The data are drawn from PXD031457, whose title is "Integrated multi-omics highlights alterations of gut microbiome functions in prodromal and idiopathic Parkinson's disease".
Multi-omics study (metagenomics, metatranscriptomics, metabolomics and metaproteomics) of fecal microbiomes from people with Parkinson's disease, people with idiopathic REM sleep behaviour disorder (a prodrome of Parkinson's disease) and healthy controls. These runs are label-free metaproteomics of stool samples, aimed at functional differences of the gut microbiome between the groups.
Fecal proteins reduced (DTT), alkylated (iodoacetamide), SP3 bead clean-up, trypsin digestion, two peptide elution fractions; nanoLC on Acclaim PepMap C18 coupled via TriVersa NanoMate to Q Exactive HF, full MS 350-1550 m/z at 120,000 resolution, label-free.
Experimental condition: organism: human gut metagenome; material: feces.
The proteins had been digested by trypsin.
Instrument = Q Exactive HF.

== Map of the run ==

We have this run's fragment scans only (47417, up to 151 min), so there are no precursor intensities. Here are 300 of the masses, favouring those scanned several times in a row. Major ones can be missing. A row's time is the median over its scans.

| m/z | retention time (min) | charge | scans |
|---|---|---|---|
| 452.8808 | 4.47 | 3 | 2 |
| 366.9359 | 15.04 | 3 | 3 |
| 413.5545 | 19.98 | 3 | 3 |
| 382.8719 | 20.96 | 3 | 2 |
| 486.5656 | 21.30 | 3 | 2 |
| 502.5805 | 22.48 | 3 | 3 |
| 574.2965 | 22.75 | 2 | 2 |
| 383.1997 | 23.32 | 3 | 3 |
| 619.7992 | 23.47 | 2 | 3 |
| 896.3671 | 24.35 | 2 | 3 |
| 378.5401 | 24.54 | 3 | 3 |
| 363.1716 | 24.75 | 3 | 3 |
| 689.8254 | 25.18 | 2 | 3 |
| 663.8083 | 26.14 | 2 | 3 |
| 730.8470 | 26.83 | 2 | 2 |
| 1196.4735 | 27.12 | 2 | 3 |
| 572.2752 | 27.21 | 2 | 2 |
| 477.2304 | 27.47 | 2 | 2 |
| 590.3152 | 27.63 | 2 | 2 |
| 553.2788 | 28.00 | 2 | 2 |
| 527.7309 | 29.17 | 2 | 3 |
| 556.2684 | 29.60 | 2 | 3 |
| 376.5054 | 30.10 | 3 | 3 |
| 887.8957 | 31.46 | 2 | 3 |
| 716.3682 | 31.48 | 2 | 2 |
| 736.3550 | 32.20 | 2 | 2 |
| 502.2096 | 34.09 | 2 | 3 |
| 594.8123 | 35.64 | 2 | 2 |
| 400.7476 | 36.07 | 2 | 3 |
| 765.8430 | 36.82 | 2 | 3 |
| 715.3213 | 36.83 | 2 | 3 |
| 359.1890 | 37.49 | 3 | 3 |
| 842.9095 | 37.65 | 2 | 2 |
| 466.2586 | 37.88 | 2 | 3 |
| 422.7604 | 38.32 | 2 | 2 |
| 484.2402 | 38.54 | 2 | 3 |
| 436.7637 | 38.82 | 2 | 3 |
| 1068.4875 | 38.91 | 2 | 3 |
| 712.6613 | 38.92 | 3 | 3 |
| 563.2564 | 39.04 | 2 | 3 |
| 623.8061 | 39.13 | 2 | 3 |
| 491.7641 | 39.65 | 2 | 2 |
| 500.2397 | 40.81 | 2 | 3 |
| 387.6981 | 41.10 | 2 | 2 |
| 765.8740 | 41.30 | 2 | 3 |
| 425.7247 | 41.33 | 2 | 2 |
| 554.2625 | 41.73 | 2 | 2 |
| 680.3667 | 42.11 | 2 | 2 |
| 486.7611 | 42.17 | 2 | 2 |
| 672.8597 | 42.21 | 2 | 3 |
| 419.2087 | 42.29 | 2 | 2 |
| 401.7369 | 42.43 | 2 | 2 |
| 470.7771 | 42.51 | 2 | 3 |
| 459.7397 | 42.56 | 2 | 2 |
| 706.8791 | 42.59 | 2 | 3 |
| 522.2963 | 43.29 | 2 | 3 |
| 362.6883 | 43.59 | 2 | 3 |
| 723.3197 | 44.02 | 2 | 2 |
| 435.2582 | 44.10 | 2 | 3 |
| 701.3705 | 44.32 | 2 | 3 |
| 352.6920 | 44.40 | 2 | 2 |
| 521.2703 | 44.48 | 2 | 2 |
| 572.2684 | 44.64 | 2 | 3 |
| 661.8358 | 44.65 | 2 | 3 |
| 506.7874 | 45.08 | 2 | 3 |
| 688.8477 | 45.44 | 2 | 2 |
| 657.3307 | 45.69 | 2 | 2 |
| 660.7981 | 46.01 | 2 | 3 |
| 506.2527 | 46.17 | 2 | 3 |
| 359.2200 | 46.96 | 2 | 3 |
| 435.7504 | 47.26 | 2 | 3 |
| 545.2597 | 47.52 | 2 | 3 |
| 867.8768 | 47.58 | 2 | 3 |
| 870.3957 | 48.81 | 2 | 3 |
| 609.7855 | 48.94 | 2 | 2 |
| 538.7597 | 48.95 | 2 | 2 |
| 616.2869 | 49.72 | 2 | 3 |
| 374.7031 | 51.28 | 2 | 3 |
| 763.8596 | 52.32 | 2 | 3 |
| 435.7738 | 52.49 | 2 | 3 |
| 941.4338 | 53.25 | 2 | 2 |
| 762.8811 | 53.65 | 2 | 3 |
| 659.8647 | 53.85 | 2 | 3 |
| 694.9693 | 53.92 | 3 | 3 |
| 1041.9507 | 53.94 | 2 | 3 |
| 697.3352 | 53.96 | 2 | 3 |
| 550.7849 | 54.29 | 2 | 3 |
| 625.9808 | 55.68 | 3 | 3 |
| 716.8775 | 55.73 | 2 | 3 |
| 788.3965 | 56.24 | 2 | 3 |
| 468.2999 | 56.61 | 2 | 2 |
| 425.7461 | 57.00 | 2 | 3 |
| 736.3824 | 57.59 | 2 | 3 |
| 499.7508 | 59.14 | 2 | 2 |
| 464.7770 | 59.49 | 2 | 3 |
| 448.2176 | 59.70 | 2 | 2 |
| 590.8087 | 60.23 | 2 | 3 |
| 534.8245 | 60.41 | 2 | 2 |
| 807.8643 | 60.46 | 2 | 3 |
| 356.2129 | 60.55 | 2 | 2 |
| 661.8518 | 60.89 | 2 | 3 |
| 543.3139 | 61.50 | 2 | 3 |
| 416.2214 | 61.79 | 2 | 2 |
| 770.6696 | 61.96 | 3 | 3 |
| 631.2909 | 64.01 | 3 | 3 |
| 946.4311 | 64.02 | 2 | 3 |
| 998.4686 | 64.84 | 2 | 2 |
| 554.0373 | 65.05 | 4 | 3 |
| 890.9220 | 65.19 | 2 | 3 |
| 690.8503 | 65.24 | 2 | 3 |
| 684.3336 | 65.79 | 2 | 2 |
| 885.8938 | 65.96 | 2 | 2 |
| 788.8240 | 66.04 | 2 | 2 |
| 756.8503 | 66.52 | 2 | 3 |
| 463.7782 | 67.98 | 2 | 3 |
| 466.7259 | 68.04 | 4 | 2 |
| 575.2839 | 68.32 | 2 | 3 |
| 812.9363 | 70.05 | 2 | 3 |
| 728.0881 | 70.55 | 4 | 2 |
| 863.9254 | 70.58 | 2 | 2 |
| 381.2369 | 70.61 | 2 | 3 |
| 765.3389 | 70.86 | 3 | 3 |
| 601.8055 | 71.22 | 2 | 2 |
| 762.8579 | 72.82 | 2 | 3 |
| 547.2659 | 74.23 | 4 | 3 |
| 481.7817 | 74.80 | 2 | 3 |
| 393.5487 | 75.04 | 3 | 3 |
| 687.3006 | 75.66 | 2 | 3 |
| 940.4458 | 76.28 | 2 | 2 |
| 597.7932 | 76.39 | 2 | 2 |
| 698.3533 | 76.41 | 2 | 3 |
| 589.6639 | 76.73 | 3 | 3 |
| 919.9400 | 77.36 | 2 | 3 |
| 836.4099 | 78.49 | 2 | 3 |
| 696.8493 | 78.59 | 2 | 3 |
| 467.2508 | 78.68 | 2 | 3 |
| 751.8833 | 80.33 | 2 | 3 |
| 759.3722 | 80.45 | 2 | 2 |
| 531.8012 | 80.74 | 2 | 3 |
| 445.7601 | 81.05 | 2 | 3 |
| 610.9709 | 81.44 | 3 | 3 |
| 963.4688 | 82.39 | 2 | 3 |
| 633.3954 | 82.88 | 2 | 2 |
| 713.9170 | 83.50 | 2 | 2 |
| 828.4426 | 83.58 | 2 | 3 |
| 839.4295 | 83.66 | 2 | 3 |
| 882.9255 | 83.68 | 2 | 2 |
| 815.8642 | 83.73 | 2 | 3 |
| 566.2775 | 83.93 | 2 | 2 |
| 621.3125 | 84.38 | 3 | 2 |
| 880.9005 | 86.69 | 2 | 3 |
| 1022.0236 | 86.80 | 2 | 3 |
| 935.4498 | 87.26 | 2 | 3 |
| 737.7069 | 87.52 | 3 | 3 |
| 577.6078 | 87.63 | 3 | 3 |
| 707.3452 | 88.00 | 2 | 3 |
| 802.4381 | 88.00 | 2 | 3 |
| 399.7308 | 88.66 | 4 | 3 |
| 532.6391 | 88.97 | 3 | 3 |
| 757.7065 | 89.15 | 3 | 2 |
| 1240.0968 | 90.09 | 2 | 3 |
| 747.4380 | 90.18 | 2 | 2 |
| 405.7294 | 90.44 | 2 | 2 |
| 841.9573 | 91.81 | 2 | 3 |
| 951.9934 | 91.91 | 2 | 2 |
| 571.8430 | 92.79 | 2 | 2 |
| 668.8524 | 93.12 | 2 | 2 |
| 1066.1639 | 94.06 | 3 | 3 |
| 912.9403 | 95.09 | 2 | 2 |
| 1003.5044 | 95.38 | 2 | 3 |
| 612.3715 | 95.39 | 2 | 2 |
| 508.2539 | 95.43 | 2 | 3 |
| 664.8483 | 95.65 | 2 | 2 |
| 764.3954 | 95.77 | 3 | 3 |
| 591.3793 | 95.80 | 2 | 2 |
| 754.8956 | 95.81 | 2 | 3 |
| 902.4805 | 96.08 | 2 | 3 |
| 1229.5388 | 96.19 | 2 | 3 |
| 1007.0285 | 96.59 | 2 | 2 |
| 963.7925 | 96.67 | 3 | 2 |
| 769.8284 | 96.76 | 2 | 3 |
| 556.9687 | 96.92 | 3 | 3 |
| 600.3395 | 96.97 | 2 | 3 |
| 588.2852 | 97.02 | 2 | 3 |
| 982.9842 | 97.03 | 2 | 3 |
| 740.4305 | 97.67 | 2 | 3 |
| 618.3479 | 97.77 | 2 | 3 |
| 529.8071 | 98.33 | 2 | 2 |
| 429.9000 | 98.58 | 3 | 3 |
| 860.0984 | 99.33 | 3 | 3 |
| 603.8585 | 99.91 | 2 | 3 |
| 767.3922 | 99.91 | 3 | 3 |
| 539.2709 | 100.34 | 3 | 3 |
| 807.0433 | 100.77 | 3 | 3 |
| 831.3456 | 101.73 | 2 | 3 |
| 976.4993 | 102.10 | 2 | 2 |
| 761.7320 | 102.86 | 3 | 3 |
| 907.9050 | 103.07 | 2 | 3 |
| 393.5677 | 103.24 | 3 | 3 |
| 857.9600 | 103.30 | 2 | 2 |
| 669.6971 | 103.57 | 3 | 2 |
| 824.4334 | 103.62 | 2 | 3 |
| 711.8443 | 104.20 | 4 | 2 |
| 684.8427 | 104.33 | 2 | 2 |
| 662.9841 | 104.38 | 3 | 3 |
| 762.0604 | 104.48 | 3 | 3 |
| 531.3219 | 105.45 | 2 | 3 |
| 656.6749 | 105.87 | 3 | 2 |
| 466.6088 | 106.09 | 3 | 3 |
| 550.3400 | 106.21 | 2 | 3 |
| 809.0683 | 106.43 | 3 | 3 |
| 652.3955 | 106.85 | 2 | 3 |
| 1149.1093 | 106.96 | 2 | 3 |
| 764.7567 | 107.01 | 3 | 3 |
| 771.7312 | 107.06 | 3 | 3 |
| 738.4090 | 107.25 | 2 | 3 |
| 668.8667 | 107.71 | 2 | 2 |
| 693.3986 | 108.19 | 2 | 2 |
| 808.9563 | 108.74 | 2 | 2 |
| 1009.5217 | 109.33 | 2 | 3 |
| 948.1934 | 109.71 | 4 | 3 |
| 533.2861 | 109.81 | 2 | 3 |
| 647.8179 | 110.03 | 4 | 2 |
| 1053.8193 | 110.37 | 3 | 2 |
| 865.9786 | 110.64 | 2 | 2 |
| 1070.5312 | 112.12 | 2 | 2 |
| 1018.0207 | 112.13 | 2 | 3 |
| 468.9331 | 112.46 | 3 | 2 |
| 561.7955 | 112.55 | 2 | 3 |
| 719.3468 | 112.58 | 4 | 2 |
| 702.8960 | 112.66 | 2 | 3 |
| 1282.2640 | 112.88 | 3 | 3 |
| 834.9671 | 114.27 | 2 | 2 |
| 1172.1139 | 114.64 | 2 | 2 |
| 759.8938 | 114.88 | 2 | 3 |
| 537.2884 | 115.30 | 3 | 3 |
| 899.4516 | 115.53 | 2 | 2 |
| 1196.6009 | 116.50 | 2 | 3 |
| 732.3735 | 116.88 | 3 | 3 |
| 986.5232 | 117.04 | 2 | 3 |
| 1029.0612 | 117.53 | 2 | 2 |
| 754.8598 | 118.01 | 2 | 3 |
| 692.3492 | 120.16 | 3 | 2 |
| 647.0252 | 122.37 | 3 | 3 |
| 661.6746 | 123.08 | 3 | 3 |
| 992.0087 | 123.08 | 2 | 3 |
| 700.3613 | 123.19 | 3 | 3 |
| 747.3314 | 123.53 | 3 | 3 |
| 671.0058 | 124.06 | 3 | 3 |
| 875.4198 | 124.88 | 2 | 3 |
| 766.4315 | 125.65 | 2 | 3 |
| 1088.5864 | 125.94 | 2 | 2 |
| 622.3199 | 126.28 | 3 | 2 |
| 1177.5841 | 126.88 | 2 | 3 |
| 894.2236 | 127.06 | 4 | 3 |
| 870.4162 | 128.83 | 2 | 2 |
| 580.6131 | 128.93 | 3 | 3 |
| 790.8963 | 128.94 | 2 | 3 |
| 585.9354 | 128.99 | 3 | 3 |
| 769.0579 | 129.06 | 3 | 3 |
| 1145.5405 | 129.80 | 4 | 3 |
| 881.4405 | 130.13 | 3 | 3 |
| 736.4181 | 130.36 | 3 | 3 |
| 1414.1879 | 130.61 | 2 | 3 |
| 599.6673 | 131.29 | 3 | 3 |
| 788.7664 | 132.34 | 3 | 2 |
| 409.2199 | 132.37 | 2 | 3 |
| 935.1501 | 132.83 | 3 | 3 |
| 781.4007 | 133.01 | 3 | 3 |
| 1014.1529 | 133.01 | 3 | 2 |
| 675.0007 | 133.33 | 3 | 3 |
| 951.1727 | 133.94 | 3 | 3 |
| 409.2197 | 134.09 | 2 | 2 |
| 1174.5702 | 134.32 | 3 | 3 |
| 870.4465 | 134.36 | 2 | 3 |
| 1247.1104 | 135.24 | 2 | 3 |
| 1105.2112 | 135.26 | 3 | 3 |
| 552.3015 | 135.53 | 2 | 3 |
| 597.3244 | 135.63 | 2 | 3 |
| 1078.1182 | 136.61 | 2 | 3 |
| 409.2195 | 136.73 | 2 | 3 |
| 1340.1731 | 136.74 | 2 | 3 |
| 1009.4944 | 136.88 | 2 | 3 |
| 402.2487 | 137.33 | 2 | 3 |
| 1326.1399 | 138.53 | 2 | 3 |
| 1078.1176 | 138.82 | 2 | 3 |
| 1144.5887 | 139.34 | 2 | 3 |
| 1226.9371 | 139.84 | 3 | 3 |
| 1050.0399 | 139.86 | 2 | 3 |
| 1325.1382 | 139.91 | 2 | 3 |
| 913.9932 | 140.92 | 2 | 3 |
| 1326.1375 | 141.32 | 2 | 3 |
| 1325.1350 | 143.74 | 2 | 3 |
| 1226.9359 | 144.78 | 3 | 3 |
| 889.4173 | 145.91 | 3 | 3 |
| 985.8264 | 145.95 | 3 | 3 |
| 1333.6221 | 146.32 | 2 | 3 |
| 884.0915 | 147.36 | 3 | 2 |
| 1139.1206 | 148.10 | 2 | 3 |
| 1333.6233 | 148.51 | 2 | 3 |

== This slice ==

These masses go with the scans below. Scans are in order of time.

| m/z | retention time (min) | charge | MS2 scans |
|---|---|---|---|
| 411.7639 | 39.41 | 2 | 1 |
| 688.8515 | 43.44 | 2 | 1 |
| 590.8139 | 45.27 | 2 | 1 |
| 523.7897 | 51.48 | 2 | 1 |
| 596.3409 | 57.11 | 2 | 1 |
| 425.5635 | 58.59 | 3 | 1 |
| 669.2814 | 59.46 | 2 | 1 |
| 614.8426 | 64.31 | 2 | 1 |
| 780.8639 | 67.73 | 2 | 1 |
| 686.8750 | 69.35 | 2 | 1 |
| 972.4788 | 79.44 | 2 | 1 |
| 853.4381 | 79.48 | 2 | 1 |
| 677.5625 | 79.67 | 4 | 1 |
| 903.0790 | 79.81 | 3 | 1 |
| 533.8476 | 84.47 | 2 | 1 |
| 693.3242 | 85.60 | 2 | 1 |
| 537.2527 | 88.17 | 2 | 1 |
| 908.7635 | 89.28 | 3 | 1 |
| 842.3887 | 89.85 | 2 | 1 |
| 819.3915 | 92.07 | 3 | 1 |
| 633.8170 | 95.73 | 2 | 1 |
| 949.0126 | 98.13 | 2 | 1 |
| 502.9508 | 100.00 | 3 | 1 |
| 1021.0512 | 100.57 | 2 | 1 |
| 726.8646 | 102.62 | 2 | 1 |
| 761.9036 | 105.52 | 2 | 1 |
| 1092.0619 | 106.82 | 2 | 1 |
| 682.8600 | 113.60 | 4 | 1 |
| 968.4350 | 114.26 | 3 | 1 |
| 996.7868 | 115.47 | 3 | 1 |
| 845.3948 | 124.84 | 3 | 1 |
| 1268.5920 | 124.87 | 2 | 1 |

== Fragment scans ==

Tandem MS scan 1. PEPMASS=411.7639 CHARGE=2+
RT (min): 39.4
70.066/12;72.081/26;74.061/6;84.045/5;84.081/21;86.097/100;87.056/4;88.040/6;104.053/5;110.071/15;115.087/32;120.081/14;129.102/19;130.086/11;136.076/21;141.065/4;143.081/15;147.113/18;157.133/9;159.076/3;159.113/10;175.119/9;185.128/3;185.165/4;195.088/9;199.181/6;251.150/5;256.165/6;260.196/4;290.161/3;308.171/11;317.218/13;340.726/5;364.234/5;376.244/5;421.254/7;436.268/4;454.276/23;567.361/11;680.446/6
Annotated peaks: 147.113 is y1 +K, 260.196 is y2 +L, 317.218 is y3 +G, 454.276 is y4 +H, 567.361 is y5 +I, 680.446 is y6 +L, 340.726 is y6^2, 376.244 is y7^2 +A, 143.081 is b2 +AA, 256.165 is b3 +L, 129.102 is y1-H2O, 130.086 is y1-NH3, 436.268 is y4-H2O, 115.087 is a2, 157.133 is internal AL-CO, 185.128 is internal AL, 195.088 is internal HG, 251.150 is internal IH, 308.171 is internal IHG, 364.234 is internal LIH, 421.254 is internal LIHG, 84.081 is immonium K-NH3, 86.097 is immonium L/I, 110.071 is immonium H
Match: AALIHGLK (firm)

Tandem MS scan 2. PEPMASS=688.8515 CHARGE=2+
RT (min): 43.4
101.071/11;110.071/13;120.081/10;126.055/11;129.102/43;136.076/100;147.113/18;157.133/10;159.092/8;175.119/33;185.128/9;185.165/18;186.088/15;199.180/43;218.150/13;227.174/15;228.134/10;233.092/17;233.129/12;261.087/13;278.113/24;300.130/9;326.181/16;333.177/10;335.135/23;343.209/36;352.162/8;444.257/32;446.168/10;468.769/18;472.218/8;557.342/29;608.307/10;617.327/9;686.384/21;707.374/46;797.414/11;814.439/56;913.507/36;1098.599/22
Annotated peaks: 175.119 is y1 +R, 343.209 is y3 +PA, 444.257 is y4 +T, 557.342 is y5 +I, 686.384 is y6 +E, 814.439 is y7 +Q, 913.507 is y8 +V, 1098.599 is y10 +GQ, 278.113 is b2 +YN, 335.135 is b3 +G, 326.181 is y3-NH3, 797.414 is y7-NH3, 261.087 is b2-NH3, 446.168 is b4-NH3, 186.088 is internal GQ, 228.134 is internal QV, 300.130 is internal NGQ, 101.071 is immonium Q, 136.076 is immonium Y
Match: YNGQVQEITPAR via the M+1 peak (firm)

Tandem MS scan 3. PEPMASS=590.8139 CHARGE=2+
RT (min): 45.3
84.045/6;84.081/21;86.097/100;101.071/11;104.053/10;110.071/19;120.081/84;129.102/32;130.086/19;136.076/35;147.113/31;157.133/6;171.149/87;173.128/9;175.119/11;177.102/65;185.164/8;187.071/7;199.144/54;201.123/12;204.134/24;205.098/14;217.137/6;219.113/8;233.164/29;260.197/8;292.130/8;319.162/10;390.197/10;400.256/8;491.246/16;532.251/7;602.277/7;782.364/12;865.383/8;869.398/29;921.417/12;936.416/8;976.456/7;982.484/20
Annotated peaks: 147.113 is y1 +K, 204.134 is y2 +G, 319.162 is y3 +D, 390.197 is y4 +A, 491.246 is y5 +T, 782.364 is y7 +YQ, 869.398 is y8 +S, 982.484 is y9 +I, 199.144 is b2 +VV, 129.102 is y1-H2O, 130.086 is y1-NH3, 602.277 is y6-NH3, 171.149 is a2, 173.128 is internal IS-CO, 187.071 is internal AD, 201.123 is internal IS, 292.130 is internal YQ, 84.045 is immonium Q-NH3, 84.081 is immonium K-NH3, 86.097 is immonium L/I, 101.071 is immonium Q, 136.076 is immonium Y
Match: VVISYQTADGK (firm)

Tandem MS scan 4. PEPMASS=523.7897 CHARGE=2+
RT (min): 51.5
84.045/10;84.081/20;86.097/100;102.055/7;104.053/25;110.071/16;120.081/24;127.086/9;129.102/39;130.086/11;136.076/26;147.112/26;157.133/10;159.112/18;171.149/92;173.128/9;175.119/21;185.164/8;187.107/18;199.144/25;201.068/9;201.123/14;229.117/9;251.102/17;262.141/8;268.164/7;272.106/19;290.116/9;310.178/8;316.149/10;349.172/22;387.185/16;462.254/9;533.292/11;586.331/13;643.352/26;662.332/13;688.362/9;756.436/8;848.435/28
Annotated peaks: 147.112 is y1 +K, 262.141 is y2 +D, 349.172 is y3 +S, 462.254 is y4 +L, 533.292 is y5 +A, 662.332 is y6 +E, 848.435 is y8 +SV, 199.144 is b2 +VV, 129.102 is y1-H2O, 130.086 is y1-NH3, 268.164 is b3-H2O, 171.149 is a2, 159.112 is internal VS-CO, 173.128 is internal LS-CO, 187.107 is internal VS, 201.123 is internal LS, 229.117 is internal VE, 316.149 is internal SVE, 387.185 is internal SVEA, 84.045 is immonium E-H2O, 84.081 is immonium K-NH3, 86.097 is immonium L/I, 102.055 is immonium E
Match: VVSVEALSDK (firm)

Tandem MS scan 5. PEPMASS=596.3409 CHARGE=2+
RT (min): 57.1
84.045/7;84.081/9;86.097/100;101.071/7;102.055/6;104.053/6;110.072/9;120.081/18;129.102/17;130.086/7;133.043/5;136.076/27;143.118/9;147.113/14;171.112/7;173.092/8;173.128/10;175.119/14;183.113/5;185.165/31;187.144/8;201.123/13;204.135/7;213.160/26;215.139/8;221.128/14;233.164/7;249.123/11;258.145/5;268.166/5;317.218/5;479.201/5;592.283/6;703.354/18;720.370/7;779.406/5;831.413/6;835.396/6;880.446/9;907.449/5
Annotated peaks: 147.113 is y1 +K, 204.135 is y2 +G, 317.218 is y3 +I, 779.406 is y8, 880.446 is y9 +T, 213.160 is b2 +VL, 129.102 is y1-H2O, 130.086 is y1-NH3, 185.165 is a2, 143.118 is internal IG-CO, 171.112 is internal IG, 173.128 is internal VT-CO, 183.113 is internal VT-H2O, 201.123 is internal VT, 258.145 is internal VTG, 84.081 is immonium K-NH3, 86.097 is immonium L/I, 136.076 is immonium Y
Match: VLVTGANGYIGK (firm)

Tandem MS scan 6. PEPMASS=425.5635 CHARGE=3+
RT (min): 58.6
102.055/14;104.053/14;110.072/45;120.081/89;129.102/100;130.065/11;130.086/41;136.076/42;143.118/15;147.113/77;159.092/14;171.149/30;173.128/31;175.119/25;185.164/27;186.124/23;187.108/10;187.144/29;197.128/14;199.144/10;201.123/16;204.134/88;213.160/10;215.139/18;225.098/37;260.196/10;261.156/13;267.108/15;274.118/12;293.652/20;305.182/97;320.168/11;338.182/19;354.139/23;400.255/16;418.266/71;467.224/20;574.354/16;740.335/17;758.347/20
Annotated peaks: 147.113 is y1 +K, 204.134 is y2 +G, 305.182 is y3 +T, 418.266 is y4 +L, 574.354 is y6 +GV, 201.123 is b2 +LS, 338.182 is b3 +H, 467.224 is b4 +E, 758.347 is b7 +FSG, 129.102 is y1-H2O, 130.086 is y1-NH3, 186.124 is y2-H2O, 187.108 is y2-NH3, 400.255 is y4-H2O, 320.168 is b3-H2O, 740.335 is b7-H2O, 173.128 is a2, 185.164 is internal VL-CO, 187.144 is internal LT-CO, 197.128 is internal LT-H2O, 213.160 is internal VL, 215.139 is internal LT, 225.098 is internal SH, 267.108 is internal HE, 354.139 is internal SHE, 102.055 is immonium E, 110.072 is immonium H, 120.081 is immonium F
Match: LSHEFSGVLTGK (firm)

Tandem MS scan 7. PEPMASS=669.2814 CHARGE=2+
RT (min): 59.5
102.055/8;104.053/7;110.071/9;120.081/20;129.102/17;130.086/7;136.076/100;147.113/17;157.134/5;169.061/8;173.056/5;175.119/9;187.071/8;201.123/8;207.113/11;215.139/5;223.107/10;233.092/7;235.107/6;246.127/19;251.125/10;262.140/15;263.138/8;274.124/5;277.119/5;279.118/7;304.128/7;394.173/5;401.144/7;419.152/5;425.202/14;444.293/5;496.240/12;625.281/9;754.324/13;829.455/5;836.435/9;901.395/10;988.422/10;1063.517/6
Annotated peaks: 147.113 is y1 +K, 262.140 is y2 +D, 425.202 is y3 +Y, 496.240 is y4 +A, 625.281 is y5 +E, 754.324 is y6 +E, 901.395 is y7 +F, 988.422 is y8 +S, 187.071 is b2 +EG, 129.102 is y1-H2O, 130.086 is y1-NH3, 169.061 is b2-H2O, 419.152 is b4-H2O, 102.055 is a1, 207.113 is internal SF-CO, 235.107 is internal SF, 277.119 is internal FE, 120.081 is immonium F, 136.076 is immonium Y
Match: EGYSFEEAYDK (firm)

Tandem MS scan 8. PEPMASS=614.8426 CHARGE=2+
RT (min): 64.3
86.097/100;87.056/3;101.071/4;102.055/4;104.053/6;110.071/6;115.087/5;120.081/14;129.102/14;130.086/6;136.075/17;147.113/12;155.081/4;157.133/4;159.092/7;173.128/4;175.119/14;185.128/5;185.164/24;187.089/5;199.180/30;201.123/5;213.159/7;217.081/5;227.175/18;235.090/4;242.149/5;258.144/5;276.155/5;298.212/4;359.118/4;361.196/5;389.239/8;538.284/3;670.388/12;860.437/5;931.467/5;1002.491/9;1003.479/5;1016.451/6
Annotated peaks: 147.113 is y1 +K, 276.155 is y2 +E, 389.239 is y3 +L, 860.437 is y8, 931.467 is y9 +A, 227.175 is b2 +IL, 298.212 is b3 +A, 129.102 is y1-H2O, 130.086 is y1-NH3, 258.144 is y2-H2O, 199.180 is a2, 157.133 is internal LA-CO, 185.128 is internal LA, 359.118 is internal AGDD, 86.097 is immonium L/I, 102.055 is immonium E
Match: ILAAGDDAILEK (firm)

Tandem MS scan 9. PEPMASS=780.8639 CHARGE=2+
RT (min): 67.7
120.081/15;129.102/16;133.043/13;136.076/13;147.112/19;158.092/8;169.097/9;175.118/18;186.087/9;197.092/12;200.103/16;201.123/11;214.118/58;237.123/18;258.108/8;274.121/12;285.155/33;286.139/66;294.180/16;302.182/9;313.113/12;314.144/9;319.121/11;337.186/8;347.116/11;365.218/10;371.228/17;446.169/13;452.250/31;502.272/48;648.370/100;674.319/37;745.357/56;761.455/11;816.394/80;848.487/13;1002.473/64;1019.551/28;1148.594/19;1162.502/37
Annotated peaks: 175.118 is y1 +R, 502.272 is y4 +QQA, 674.319 is y6 +GD, 745.357 is y7 +A, 816.394 is y8 +A, 1002.473 is y9 +W, 1162.502 is y10 +C(+57.02), 286.139 is b3 +IGD, 158.092 is y1-NH3, 200.103 is internal QA, 274.121 is internal LC(+57.02), 319.121 is internal C(+57.02)W-CO, 347.116 is internal C(+57.02)W, 446.169 is internal GDLC(+57.02), 133.043 is immonium C(cam)
Match: IGDLC(+57.02)WAAGDQQAR (firm)
Likely interfering peptide: VNAQEGNSLPVSAFK, 2+, precursor 780.90. Ions: 147.112 is y1, 214.118 is b2, 285.155 is b3, 294.180 is y2, 365.218 is y3, 452.250 is y4, 648.370 is y6, 761.455 is y7, 848.487 is y8, 1019.551 is y10, 1148.594 is y11

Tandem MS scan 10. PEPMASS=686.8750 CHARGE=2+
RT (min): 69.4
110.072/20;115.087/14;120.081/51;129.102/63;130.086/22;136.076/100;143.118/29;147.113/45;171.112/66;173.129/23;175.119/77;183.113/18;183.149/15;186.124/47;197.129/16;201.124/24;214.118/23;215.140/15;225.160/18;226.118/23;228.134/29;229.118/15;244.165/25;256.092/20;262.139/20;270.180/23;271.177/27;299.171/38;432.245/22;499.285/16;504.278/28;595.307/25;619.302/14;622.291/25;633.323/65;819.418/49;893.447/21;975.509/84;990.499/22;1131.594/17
Annotated peaks: 175.119 is y1 +R, 504.278 is y4 +TLD, 619.302 is y5 +D, 819.418 is y7 +TV, 975.509 is y9 +GV, 1131.594 is y11 +GV, 171.112 is b2 +VA, 299.171 is b4 +AG, 143.118 is a2, 271.177 is a4, 214.118 is internal GVG, 228.134 is internal AGV
Match: VAAGVGVTVDTLDR (firm)

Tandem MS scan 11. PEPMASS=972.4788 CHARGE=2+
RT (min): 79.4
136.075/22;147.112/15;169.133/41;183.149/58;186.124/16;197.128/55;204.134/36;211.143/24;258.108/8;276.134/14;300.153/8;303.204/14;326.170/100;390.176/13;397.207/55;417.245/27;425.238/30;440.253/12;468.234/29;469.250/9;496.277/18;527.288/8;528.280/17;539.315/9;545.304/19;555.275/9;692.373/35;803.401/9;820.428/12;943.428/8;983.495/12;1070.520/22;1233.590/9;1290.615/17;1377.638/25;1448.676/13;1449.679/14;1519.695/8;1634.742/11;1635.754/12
Annotated peaks: 147.112 is y1 +K, 204.134 is y2 +G, 303.204 is y3 +V, 417.245 is y4 +N, 545.304 is y5 +Q, 692.373 is y6 +F, 820.428 is y7 +Q, 983.495 is y8 +Y, 1070.520 is y9 +S, 1233.590 is y10 +Y, 1290.615 is y11 +G, 1377.638 is y12 +S, 1448.676 is y13 +A, 1634.742 is y15 +DA, 197.128 is b2 +VP, 425.238 is b4 +ID, 496.277 is b5 +A, 186.124 is y2-H2O, 528.280 is y5-NH3, 803.401 is y7-NH3, 169.133 is a2, 183.149 is internal PI-CO, 211.143 is internal PI, 258.108 is internal DAA, 276.134 is internal QF, 300.153 is internal IDA, 326.170 is internal PID, 390.176 is internal FQN, 397.207 is internal PIDA, 555.275 is internal PIDAAS, 136.075 is immonium Y, 1449.679 is y13 iso1, 1635.754 is y15 iso1
Match: VPIDAASGYSYQFQNVGK (firm)

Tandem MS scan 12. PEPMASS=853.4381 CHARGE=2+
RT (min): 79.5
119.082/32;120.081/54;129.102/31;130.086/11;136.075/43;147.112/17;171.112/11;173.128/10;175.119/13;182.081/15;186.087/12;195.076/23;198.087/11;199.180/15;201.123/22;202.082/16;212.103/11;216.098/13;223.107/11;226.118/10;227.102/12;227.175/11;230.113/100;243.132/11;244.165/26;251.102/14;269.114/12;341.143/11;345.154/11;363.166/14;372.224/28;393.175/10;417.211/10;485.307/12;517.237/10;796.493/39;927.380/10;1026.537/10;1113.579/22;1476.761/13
Annotated peaks: no assignments
Match: unknown

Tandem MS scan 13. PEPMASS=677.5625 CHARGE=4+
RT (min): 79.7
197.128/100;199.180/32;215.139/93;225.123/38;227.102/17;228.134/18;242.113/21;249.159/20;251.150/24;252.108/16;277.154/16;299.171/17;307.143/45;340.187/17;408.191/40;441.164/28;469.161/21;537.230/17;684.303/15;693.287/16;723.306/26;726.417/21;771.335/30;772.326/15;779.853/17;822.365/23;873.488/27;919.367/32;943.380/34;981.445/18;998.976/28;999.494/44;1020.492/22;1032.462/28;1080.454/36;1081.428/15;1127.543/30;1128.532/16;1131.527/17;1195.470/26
Annotated peaks: 307.143 is y2 +C(+57.02)K, 408.191 is y3 +T, 537.230 is y4 +E, 684.303 is y5 +F, 771.335 is y6 +S, 943.380 is y8 +GD, 1080.454 is y9 +H, 1195.470 is y10 +D, 723.306 is y12^2 +HL, 779.853 is y13^2 +L, 998.976 is y17^2, 822.365 is y21^3, 225.123 is b2-H2O, 919.367 is b8-H2O, 1032.462 is b9-H2O, 1131.527 is b10-H2O, 215.139 is a2, 227.102 is internal PE, 251.150 is internal LH, 252.108 is internal NH, 340.187 is internal PEI, 469.161 is internal GC(+57.02)NH
Match: ELGC(+57.02)NHPEIVLHLDHGDSFETC(+57.02)K (firm)

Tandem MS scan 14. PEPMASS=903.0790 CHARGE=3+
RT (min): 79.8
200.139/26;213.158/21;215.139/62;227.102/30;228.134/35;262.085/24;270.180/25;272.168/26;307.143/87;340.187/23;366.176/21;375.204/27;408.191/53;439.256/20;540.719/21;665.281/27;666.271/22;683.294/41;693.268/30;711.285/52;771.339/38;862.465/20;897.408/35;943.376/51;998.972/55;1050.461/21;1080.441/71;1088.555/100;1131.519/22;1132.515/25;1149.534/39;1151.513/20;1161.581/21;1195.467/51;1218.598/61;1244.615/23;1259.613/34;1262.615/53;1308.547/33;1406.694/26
Same neutral mass as scan 13, at another charge and at about the same time. Recurring here: that scan's y2, y3, y6, y8, y9, y10 and y17^2.
Annotated peaks: 307.143 is y2 +C(+57.02)K, 408.191 is y3 +T, 771.339 is y6 +SFE, 943.376 is y8 +GD, 1080.441 is y9 +H, 540.719 is y9^2, 1195.467 is y10 +D, 1308.547 is y11 +L, 998.972 is y17^2, 711.285 is b6, 1050.461 is b9 +PEI, 1149.534 is b10 +V, 1262.615 is b11 +L, 693.268 is b6-H2O, 1131.519 is b10-H2O, 1132.515 is b10-NH3, 1244.615 is b11-H2O, 215.139 is a2, 683.294 is a6, 897.408 is p-NH3^3, 213.158 is internal IV, 227.102 is internal PE, 262.085 is internal TC(+57.02), 340.187 is internal PEI, 366.176 is internal HLD, 439.256 is internal PEIV
Match: ELGC(+57.02)NHPEIVLHLDHGDSFETC(+57.02)K (firm)
Likely interfering peptide: IGVMFGNPETTTGGNALK, 2+, precursor 903.96. Ions: 270.180 is b3, 862.465 is y9, 1088.555 is y11, 1259.613 is y13, 1406.694 is y14

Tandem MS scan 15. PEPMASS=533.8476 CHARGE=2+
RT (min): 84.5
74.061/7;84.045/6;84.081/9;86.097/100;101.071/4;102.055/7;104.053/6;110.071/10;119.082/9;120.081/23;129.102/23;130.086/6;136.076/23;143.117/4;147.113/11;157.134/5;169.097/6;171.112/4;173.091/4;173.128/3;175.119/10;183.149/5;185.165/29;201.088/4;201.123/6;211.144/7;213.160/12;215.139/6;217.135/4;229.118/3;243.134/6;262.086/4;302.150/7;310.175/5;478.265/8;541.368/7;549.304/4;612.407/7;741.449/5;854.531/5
Annotated peaks: 147.113 is y1 +K, 541.368 is y5, 612.407 is y6 +A, 741.449 is y7 +E, 854.531 is y8 +I, 213.160 is b2 +LV, 129.102 is y1-H2O, 130.086 is y1-NH3, 201.123 is y2-NH3, 185.165 is a2, 169.097 is internal AP, 173.091 is internal EA-CO, 183.149 is internal PL-CO, 201.088 is internal EA, 211.144 is internal PL, 215.139 is internal IE-CO, 243.134 is internal IE, 84.045 is immonium E-H2O, 84.081 is immonium K-NH3, 86.097 is immonium L/I, 102.055 is immonium E
Match: LVIEAPLIAK (firm)

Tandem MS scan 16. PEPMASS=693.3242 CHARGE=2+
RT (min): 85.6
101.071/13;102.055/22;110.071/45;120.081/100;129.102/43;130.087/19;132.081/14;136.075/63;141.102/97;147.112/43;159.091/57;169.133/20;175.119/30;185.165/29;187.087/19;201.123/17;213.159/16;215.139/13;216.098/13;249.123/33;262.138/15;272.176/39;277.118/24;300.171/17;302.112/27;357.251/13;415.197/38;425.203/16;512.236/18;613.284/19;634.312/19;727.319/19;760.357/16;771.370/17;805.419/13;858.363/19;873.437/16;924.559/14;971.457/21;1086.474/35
Annotated peaks: 147.112 is y1 +K, 262.138 is y2 +D, 425.203 is y3 +Y, 512.236 is y4 +S, 613.284 is y5 +T, 727.319 is y6 +N, 858.363 is y7 +M, 971.457 is y8 +L, 1086.474 is y9 +D, 300.171 is b2 +IW, 415.197 is b3 +D, 129.102 is y1-H2O, 130.087 is y1-NH3, 272.176 is a2, 136.075 is immonium Y, 159.091 is immonium W
Match: IWDLMNTSYDK (firm)

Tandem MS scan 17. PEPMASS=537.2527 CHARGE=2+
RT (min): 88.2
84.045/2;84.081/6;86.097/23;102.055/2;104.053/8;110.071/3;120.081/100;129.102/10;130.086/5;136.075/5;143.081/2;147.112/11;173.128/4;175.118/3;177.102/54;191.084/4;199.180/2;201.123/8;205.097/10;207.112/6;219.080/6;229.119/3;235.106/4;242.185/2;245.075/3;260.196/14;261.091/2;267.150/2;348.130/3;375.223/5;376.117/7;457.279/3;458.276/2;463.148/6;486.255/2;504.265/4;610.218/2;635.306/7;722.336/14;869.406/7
Annotated peaks: 147.112 is y1 +K, 260.196 is y2 +L, 375.223 is y3 +D, 504.265 is y4 +E, 635.306 is y5 +M, 722.336 is y6 +S, 869.406 is y7 +F, 205.097 is b2 +GF, 129.102 is y1-H2O, 130.086 is y1-NH3, 242.185 is y2-H2O, 486.255 is y4-H2O, 177.102 is a2, 191.084 is internal SM-CO, 201.123 is internal DL-CO, 207.112 is internal FS-CO, 219.080 is internal SM, 229.119 is internal DL, 235.106 is internal FS, 245.075 is internal ED, 261.091 is internal ME, 376.117 is internal MED, 463.148 is internal SMED, 84.045 is immonium E-H2O, 84.081 is immonium K-NH3, 86.097 is immonium L/I, 102.055 is immonium E, 104.053 is immonium M, 120.081 is immonium F
Match: GFFSMEDLK (firm)

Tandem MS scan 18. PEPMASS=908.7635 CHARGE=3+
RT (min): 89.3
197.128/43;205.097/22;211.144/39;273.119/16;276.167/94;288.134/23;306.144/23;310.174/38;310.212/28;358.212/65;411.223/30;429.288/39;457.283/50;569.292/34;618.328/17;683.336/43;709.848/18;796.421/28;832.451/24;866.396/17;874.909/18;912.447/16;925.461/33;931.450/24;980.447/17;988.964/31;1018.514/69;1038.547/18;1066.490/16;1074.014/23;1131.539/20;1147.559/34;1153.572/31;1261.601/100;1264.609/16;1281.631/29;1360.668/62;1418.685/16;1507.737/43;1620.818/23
Annotated peaks: 912.447 is y9
Match: GAASGLAVGLPDGQMGN(+0.98)SEVGHMNIGAGR (speculative); GAASGLAVGLPDGQ(+0.98)MGNSEVGHMNIGAGR (speculative); GFTSLKMSEDNKFVYNDDIVDMR (speculative)

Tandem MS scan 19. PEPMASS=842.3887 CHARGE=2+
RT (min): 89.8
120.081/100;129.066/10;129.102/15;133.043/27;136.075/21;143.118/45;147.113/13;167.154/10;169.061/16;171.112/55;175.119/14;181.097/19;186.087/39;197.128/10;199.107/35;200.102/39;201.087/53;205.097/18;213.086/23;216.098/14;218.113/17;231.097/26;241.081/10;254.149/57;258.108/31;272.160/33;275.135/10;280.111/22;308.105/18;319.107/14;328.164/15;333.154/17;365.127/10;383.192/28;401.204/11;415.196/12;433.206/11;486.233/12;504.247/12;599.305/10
Annotated peaks: 218.113 is y2 +QA, 275.135 is y3 +G, 171.112 is b2 +GI, 272.160 is b3 +T, 401.204 is b4 +E, 599.305 is b6 +PT, 200.102 is y2-H2O, 201.087 is y2-NH3, 258.108 is y3-NH3, 254.149 is b3-H2O, 383.192 is b4-H2O, 143.118 is a2, 181.097 is internal PT-H2O, 186.087 is internal GQ, 199.107 is internal PT, 205.097 is internal FG, 213.086 is internal TE-H2O, 231.097 is internal TE, 280.111 is internal C(+57.02)F-CO, 308.105 is internal C(+57.02)F, 319.107 is internal SAC(+57.02), 333.154 is internal FGQ, 365.127 is internal C(+57.02)FG, 433.206 is internal PTFS, 504.247 is internal PTFSA, 120.081 is immonium F, 133.043 is immonium C(cam)
Match: GITEPTPTFSAC(+57.02)FGQA (good)

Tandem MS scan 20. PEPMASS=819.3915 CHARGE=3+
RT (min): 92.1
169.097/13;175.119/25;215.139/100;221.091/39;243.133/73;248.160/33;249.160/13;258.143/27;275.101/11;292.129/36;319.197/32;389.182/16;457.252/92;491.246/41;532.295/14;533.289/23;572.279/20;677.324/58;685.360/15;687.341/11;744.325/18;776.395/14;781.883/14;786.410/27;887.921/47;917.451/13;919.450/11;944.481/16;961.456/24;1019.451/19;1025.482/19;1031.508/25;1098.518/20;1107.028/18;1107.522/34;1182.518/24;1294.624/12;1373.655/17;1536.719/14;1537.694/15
Annotated peaks: 248.160 is y2 +TK, 319.197 is y3 +A, 491.246 is y5 +GD, 677.324 is y6 +W, 776.395 is y7 +V, 944.481 is y9 +PA, 1031.508 is y10 +S, 781.883 is y14^2, 887.921 is y16^2 +PD, 961.456 is y17^2 +F, 1025.482 is y19^2 +GA, 243.133 is b2 +LE, 215.139 is a2, 169.097 is internal PA, 221.091 is internal YG, 292.129 is internal YGA, 744.325 is internal PDRPYD
Match: LEYGAFPDRPYDSPAVWGDATK via the M+1 peak (firm)

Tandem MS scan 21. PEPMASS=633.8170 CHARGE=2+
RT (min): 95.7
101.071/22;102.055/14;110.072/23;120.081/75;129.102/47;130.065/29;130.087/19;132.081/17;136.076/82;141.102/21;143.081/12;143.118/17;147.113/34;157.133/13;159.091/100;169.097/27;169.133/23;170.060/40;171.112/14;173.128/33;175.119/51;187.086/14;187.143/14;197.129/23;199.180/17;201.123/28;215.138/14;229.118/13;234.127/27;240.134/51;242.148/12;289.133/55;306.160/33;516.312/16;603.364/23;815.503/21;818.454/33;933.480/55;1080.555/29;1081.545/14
Annotated peaks: 175.119 is y1 +R, 603.364 is y5, 818.454 is y7 +SQ, 933.480 is y8 +D, 1080.555 is y9 +F, 306.160 is a2, 101.071 is immonium Q, 120.081 is immonium F, 159.091 is immonium W
Match: WFDSQALMLR (firm)

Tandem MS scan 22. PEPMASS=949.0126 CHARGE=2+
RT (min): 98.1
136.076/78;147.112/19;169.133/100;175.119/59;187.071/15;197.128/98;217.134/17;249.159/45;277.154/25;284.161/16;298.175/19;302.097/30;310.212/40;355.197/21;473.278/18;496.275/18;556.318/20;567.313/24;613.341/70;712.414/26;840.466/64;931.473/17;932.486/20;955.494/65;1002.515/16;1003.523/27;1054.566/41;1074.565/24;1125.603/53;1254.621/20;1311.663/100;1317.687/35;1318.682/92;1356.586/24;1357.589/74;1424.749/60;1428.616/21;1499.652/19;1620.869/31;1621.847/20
Annotated peaks: 175.119 is y1 +R, 556.318 is y5, 613.341 is y6 +G, 712.414 is y7 +V, 840.466 is y8 +Q, 955.494 is y9 +D, 1054.566 is y10 +V, 1125.603 is y11 +A, 1311.663 is y13 +GE, 1424.749 is y14 +L, 1620.869 is y16 +PV, 277.154 is b2 +YI, 473.278 is b4 +PV, 249.159 is a2, 169.133 is internal PV-CO, 187.071 is internal GE, 197.128 is internal PV, 310.212 is internal IPV, 496.275 is internal PVLGE, 567.313 is internal PVLGEA, 136.076 is immonium Y
Match: YIPVLGEAVDQVGGPQVR (firm)

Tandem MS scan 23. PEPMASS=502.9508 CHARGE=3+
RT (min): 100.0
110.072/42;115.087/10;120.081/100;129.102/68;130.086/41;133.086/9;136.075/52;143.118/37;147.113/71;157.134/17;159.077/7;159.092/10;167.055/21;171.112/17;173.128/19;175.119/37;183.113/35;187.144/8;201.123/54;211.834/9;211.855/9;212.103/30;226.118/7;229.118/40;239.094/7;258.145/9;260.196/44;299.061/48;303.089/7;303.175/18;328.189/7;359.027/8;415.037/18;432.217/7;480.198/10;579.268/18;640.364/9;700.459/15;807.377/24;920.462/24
Annotated peaks: 147.113 is y1 +K, 260.196 is y2 +L, 700.459 is y6, 229.118 is b2 +ID, 807.377 is b7, 920.462 is b8 +I, 129.102 is y1-H2O, 130.086 is y1-NH3, 201.123 is a2, 480.198 is internal PNMH, 579.268 is internal PNMHV, 110.072 is immonium H
Match: IDPNMHVIDIVLK (good)

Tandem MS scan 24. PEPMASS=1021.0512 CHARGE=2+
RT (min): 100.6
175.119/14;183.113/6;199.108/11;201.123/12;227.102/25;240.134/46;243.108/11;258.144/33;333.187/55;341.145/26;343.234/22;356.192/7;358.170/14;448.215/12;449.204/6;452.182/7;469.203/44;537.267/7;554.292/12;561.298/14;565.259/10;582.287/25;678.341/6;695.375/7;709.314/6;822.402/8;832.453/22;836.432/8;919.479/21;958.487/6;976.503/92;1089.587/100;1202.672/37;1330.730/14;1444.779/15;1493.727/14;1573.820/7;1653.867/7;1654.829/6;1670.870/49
Annotated peaks: 175.119 is y1 +R, 333.187 is y3 +SA, 448.215 is y4 +D, 561.298 is y5 +L, 832.453 is y8 +GTI, 919.479 is y9 +S, 976.503 is y10 +G, 1089.587 is y11 +L, 1202.672 is y12 +I, 1330.730 is y13 +Q, 1444.779 is y14 +N, 1573.820 is y15 +E, 1670.870 is y16 +P, 201.123 is b2 +IS, 258.144 is b3 +G, 958.487 is y10-H2O, 183.113 is b2-H2O, 240.134 is b3-H2O, 822.402 is b8-NH3, 199.108 is internal PE-CO, 227.102 is internal PE, 243.108 is internal NQ, 341.145 is internal PEN, 356.192 is internal NQI, 469.203 is internal PENQ, 582.287 is internal PENQI, 695.375 is internal PENQIL
Match: ISGLPENQILGSGTILDSAR (firm)

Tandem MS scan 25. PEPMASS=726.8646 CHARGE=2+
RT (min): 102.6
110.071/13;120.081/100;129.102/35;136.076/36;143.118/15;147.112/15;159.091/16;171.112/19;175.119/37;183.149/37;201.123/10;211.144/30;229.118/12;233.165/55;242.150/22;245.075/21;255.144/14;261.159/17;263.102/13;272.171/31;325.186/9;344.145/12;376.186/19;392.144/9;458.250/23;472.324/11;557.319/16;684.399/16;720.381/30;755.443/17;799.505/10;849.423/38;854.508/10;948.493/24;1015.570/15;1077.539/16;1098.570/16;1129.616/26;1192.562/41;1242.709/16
Annotated peaks: 175.119 is y1 +R, 272.171 is y2 +P, 458.250 is y3 +W, 557.319 is y4 +V, 720.381 is y5 +Y, 849.423 is y6 +E, 948.493 is y7 +V, 1077.539 is y8 +E, 1192.562 is y9 +D, 261.159 is b2 +LF, 376.186 is b3 +D, 255.144 is y2-NH3, 233.165 is a2, 201.123 is internal EV-CO, 229.118 is internal EV, 245.075 is internal DE, 263.102 is internal FD, 344.145 is internal DEV, 392.144 is internal FDE, 120.081 is immonium F, 136.076 is immonium Y, 159.091 is immonium W
Match: LFDEVEYVWPR (firm)

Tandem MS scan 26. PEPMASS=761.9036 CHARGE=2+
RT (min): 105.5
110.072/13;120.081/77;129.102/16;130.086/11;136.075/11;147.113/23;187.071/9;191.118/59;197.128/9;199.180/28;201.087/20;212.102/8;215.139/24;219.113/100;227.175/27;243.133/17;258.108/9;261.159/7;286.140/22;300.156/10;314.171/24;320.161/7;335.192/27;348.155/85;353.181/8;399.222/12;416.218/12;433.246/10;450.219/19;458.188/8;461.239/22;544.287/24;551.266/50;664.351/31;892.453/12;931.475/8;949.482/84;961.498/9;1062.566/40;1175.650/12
Annotated peaks: 147.113 is y1 +K, 335.192 is y3 +ST, 450.219 is y4 +D, 551.266 is y5 +T, 892.453 is y8 +E(+14.02)VV, 949.482 is y9 +G, 1062.566 is y10 +L, 1175.650 is y11 +L, 219.113 is b2 +FA, 348.155 is b3 +E, 461.239 is b4 +L, 129.102 is y1-H2O, 130.086 is y1-NH3, 931.475 is y9-H2O, 191.118 is a2, 320.161 is a3, 433.246 is a4, 199.180 is internal LL-CO, 201.087 is internal AE, 215.139 is internal EL-CO, 227.175 is internal LL, 243.133 is internal EL, 300.156 is internal GE(+14.02)V, 314.171 is internal AEL, 399.222 is internal GE(+14.02)VV, 120.081 is immonium F
Match: FAELLGE(+14.02)VVTDSTK (tentative)

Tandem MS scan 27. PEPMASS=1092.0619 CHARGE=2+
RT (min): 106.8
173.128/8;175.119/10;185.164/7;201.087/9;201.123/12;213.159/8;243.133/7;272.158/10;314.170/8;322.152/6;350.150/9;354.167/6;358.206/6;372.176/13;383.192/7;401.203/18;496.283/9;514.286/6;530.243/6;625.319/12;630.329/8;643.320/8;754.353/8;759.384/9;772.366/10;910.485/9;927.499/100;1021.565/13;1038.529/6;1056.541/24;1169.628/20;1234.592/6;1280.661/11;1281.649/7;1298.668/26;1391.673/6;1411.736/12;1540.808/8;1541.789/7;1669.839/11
Annotated peaks: 175.119 is y1 +R, 630.329 is y7, 927.499 is y10 +PSL, 1056.541 is y11 +E, 1169.628 is y12 +L, 1298.668 is y13 +E, 1411.736 is y14 +I, 1540.808 is y15 +E, 1669.839 is y16 +E, 201.123 is b2 +SL, 272.158 is b3 +A, 401.203 is b4 +E, 514.286 is b5 +I, 643.320 is b6 +E, 772.366 is b7 +E, 910.485 is y10-NH3, 1038.529 is y11-H2O, 1280.661 is y13-H2O, 1281.649 is y13-NH3, 383.192 is b4-H2O, 496.283 is b5-H2O, 625.319 is b6-H2O, 754.353 is b7-H2O, 173.128 is a2, 201.087 is internal AE, 243.133 is internal EI, 314.170 is internal LAE, 354.167 is internal EIE-H2O, 372.176 is internal EIE
Match: SLAEIEEIELEPSLGNGGLGR (firm)

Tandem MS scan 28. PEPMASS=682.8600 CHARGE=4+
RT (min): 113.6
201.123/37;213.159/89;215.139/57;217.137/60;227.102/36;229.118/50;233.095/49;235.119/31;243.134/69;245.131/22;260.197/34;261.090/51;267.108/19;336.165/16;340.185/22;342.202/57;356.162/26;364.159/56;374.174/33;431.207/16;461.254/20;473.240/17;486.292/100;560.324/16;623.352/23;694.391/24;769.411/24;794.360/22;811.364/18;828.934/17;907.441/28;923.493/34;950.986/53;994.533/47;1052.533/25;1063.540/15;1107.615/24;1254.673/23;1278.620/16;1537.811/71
Annotated peaks: 260.197 is y2 +LK, 486.292 is y4 +PE, 623.352 is y5 +H, 694.391 is y6 +A, 923.493 is y8 +TQ, 994.533 is y9 +A, 1107.615 is y10 +I, 1254.673 is y11 +F, 1537.811 is y13 +PW, 769.411 is y13^2, 950.986 is y16^2 +PEH, 213.159 is b2 +IV, 342.202 is b3 +E, 473.240 is b4 +M, 828.934 is y14-H2O^2, 1063.540 is y18-NH3^2, 201.123 is internal VE-CO, 215.139 is internal IE-CO, 217.137 is internal MI-CO, 227.102 is internal PE, 229.118 is internal VE, 233.095 is internal EM-CO, 235.119 is internal HP, 243.134 is internal IE, 245.131 is internal MI, 261.090 is internal EM, 267.108 is internal EH, 340.185 is internal EIP, 356.162 is internal EMI-H2O, 364.159 is internal PEH, 374.174 is internal EMI, 431.207 is internal PWF, 794.360 is internal PEHPWF
Match: IVEMIEIPEHPWFIATQAHPELK (firm)

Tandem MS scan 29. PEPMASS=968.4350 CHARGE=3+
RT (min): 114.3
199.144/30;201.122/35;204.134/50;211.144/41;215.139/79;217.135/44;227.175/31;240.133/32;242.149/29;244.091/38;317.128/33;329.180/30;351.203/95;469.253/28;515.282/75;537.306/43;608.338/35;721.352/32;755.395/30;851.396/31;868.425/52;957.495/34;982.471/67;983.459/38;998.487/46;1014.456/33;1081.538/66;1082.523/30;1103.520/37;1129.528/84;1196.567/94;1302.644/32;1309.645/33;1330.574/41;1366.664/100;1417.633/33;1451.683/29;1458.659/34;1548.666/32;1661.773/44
Annotated peaks: 204.134 is y2 +GK, 351.203 is y3 +F, 537.306 is y5 +SV, 608.338 is y6 +A, 755.395 is y7 +F, 998.487 is y9 +DQ, 1129.528 is y10 +M, 851.396 is b8, 1014.456 is b9 +Y, 1330.574 is b12 +C(+57.02)GV, 317.128 is internal C(+57.02)GV
Match: VGQATE(+14.02)HNYC(+57.02)GVNC(+57.02)GIMDQFASVFGK (speculative)

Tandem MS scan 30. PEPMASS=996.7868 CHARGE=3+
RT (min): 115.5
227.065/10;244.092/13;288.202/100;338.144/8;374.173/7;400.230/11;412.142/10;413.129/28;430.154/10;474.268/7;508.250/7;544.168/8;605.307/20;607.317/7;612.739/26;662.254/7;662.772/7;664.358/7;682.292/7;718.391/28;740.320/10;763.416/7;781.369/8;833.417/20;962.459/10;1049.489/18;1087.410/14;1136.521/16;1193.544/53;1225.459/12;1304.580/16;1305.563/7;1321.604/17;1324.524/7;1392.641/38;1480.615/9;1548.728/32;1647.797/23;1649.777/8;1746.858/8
Annotated peaks: 288.202 is y2 +LR, 474.268 is y4 +AD, 605.307 is y5 +M, 718.391 is y6 +I, 833.417 is y7 +D, 962.459 is y8 +E, 1049.489 is y9 +S, 1136.521 is y10 +S, 1193.544 is y11 +G, 1321.604 is y12 +Q, 1392.641 is y13 +A, 1548.728 is y15 +GV, 1647.797 is y16 +V, 1746.858 is y17 +V, 244.092 is b2 +QD, 430.154 is b4 +GE, 1304.580 is y12-NH3, 227.065 is b2-NH3, 412.142 is b4-H2O, 413.129 is b4-NH3, 544.168 is b5-NH3, 1087.410 is b10-H2O, 1225.459 is b11-NH3, 612.739 is b11-H2O^2, 1324.524 is b12-NH3, 662.772 is b12-NH3^2, 1480.615 is b14-NH3, 740.320 is b14-H2O^2, 338.144 is internal AEH
Match: QDGEMSWAAEHVVGVAQGSSEDIMADLR (firm)

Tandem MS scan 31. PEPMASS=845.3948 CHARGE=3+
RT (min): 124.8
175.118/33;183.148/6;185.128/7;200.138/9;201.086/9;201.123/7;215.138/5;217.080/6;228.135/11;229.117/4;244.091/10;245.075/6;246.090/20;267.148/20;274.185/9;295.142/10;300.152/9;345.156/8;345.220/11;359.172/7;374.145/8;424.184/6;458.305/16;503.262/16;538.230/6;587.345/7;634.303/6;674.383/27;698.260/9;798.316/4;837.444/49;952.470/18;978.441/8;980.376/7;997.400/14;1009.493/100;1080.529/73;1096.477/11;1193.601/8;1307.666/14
Annotated peaks: 175.118 is y1 +R, 274.185 is y2 +V, 345.220 is y3 +A, 458.305 is y4 +L, 587.345 is y5 +E, 674.383 is y6 +S, 837.444 is y7 +Y, 952.470 is y8 +D, 1009.493 is y9 +G, 1080.529 is y10 +A, 1193.601 is y11 +L, 1307.666 is y12 +N, 295.142 is b2 +FF, 424.184 is b3 +E, 538.230 is b4 +N, 698.260 is b5 +C(+57.02), 997.400 is b8 +VAE, 1096.477 is b9 +V, 980.376 is b8-NH3, 267.148 is a2, 185.128 is internal LA, 200.138 is internal NL-CO, 201.086 is internal AE, 201.123 is internal EV-CO, 217.080 is internal SE, 228.135 is internal NL, 229.117 is internal EV, 244.091 is internal EN, 246.090 is internal MN, 300.152 is internal VAE, 345.156 is internal VMN, 359.172 is internal MNL, 374.145 is internal NC(+57.02)V
Match: FFENC(+57.02)VAEVMNLAGDYSELAVR (firm)

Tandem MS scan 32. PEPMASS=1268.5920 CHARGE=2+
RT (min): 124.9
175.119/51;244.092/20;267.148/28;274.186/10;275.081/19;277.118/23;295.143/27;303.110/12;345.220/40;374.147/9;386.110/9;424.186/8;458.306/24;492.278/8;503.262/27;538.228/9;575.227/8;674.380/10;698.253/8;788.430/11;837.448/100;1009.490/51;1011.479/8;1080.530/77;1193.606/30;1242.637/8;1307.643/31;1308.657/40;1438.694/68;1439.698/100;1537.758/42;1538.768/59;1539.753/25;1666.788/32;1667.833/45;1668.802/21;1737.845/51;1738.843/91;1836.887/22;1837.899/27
Annotated peaks: 175.119 is y1 +R, 274.186 is y2 +V, 345.220 is y3 +A, 458.306 is y4 +L, 674.380 is y6 +SE, 837.448 is y7 +Y, 1009.490 is y9 +GD, 1080.530 is y10 +A, 1193.606 is y11 +L, 1307.643 is y12 +N, 1438.694 is y13 +M, 1537.758 is y14 +V, 1666.788 is y15 +E, 1737.845 is y16 +A, 1836.887 is y17 +V, 295.143 is b2 +FF, 424.186 is b3 +E, 538.228 is b4 +N, 698.253 is b5 +C(+57.02), 267.148 is a2, 244.092 is internal EN, 275.081 is internal NC(+57.02), 277.118 is internal FE, 374.147 is internal NC(+57.02)V, 1308.657 is y12 iso1, 1439.698 is y13 iso1, 1538.768 is y14 iso1, 1738.843 is y16 iso1, 1837.899 is y17 iso1
Match: FFENC(+57.02)VAEVMNLAGDYSELAVR via the M+2 peak (firm)

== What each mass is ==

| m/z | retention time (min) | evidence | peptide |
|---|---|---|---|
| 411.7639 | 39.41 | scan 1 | AALIHGLK |
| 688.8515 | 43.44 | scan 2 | YNGQVQEITPAR via the M+1 peak |
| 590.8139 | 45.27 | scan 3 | VVISYQTADGK |
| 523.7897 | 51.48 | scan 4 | VVSVEALSDK |
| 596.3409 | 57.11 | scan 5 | VLVTGANGYIGK |
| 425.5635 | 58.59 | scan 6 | LSHEFSGVLTGK |
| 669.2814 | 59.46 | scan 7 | EGYSFEEAYDK |
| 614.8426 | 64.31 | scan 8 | ILAAGDDAILEK |
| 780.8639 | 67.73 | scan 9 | IGDLC(+57.02)WAAGDQQAR |
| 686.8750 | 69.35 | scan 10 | VAAGVGVTVDTLDR |
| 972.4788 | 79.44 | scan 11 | VPIDAASGYSYQFQNVGK |
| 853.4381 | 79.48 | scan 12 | unknown |
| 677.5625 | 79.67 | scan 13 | ELGC(+57.02)NHPEIVLHLDHGDSFETC(+57.02)K |
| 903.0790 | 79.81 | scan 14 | ELGC(+57.02)NHPEIVLHLDHGDSFETC(+57.02)K |
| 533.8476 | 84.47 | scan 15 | LVIEAPLIAK |
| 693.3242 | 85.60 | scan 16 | IWDLMNTSYDK |
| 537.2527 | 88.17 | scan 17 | GFFSMEDLK |
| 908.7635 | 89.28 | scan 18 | GAASGLAVGLPDGQMGN(+0.98)SEVGHMNIGAGR (only a guess) |
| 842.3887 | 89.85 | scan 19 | GITEPTPTFSAC(+57.02)FGQA |
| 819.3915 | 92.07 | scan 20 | LEYGAFPDRPYDSPAVWGDATK via the M+1 peak |
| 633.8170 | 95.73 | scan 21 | WFDSQALMLR |
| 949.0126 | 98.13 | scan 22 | YIPVLGEAVDQVGGPQVR |
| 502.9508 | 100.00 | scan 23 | IDPNMHVIDIVLK |
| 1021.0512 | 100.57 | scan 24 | ISGLPENQILGSGTILDSAR |
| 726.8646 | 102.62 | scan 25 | LFDEVEYVWPR |
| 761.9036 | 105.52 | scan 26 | FAELLGE(+14.02)VVTDSTK (only a guess) |
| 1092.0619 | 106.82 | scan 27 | SLAEIEEIELEPSLGNGGLGR |
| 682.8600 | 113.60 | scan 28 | IVEMIEIPEHPWFIATQAHPELK |
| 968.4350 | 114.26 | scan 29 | VGQATE(+14.02)HNYC(+57.02)GVNC(+57.02)GIMDQFASVFGK (only a guess) |
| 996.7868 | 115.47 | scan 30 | QDGEMSWAAEHVVGVAQGSSEDIMADLR |
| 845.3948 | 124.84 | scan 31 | FFENC(+57.02)VAEVMNLAGDYSELAVR |
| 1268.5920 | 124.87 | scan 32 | FFENC(+57.02)VAEVMNLAGDYSELAVR via the M+2 peak |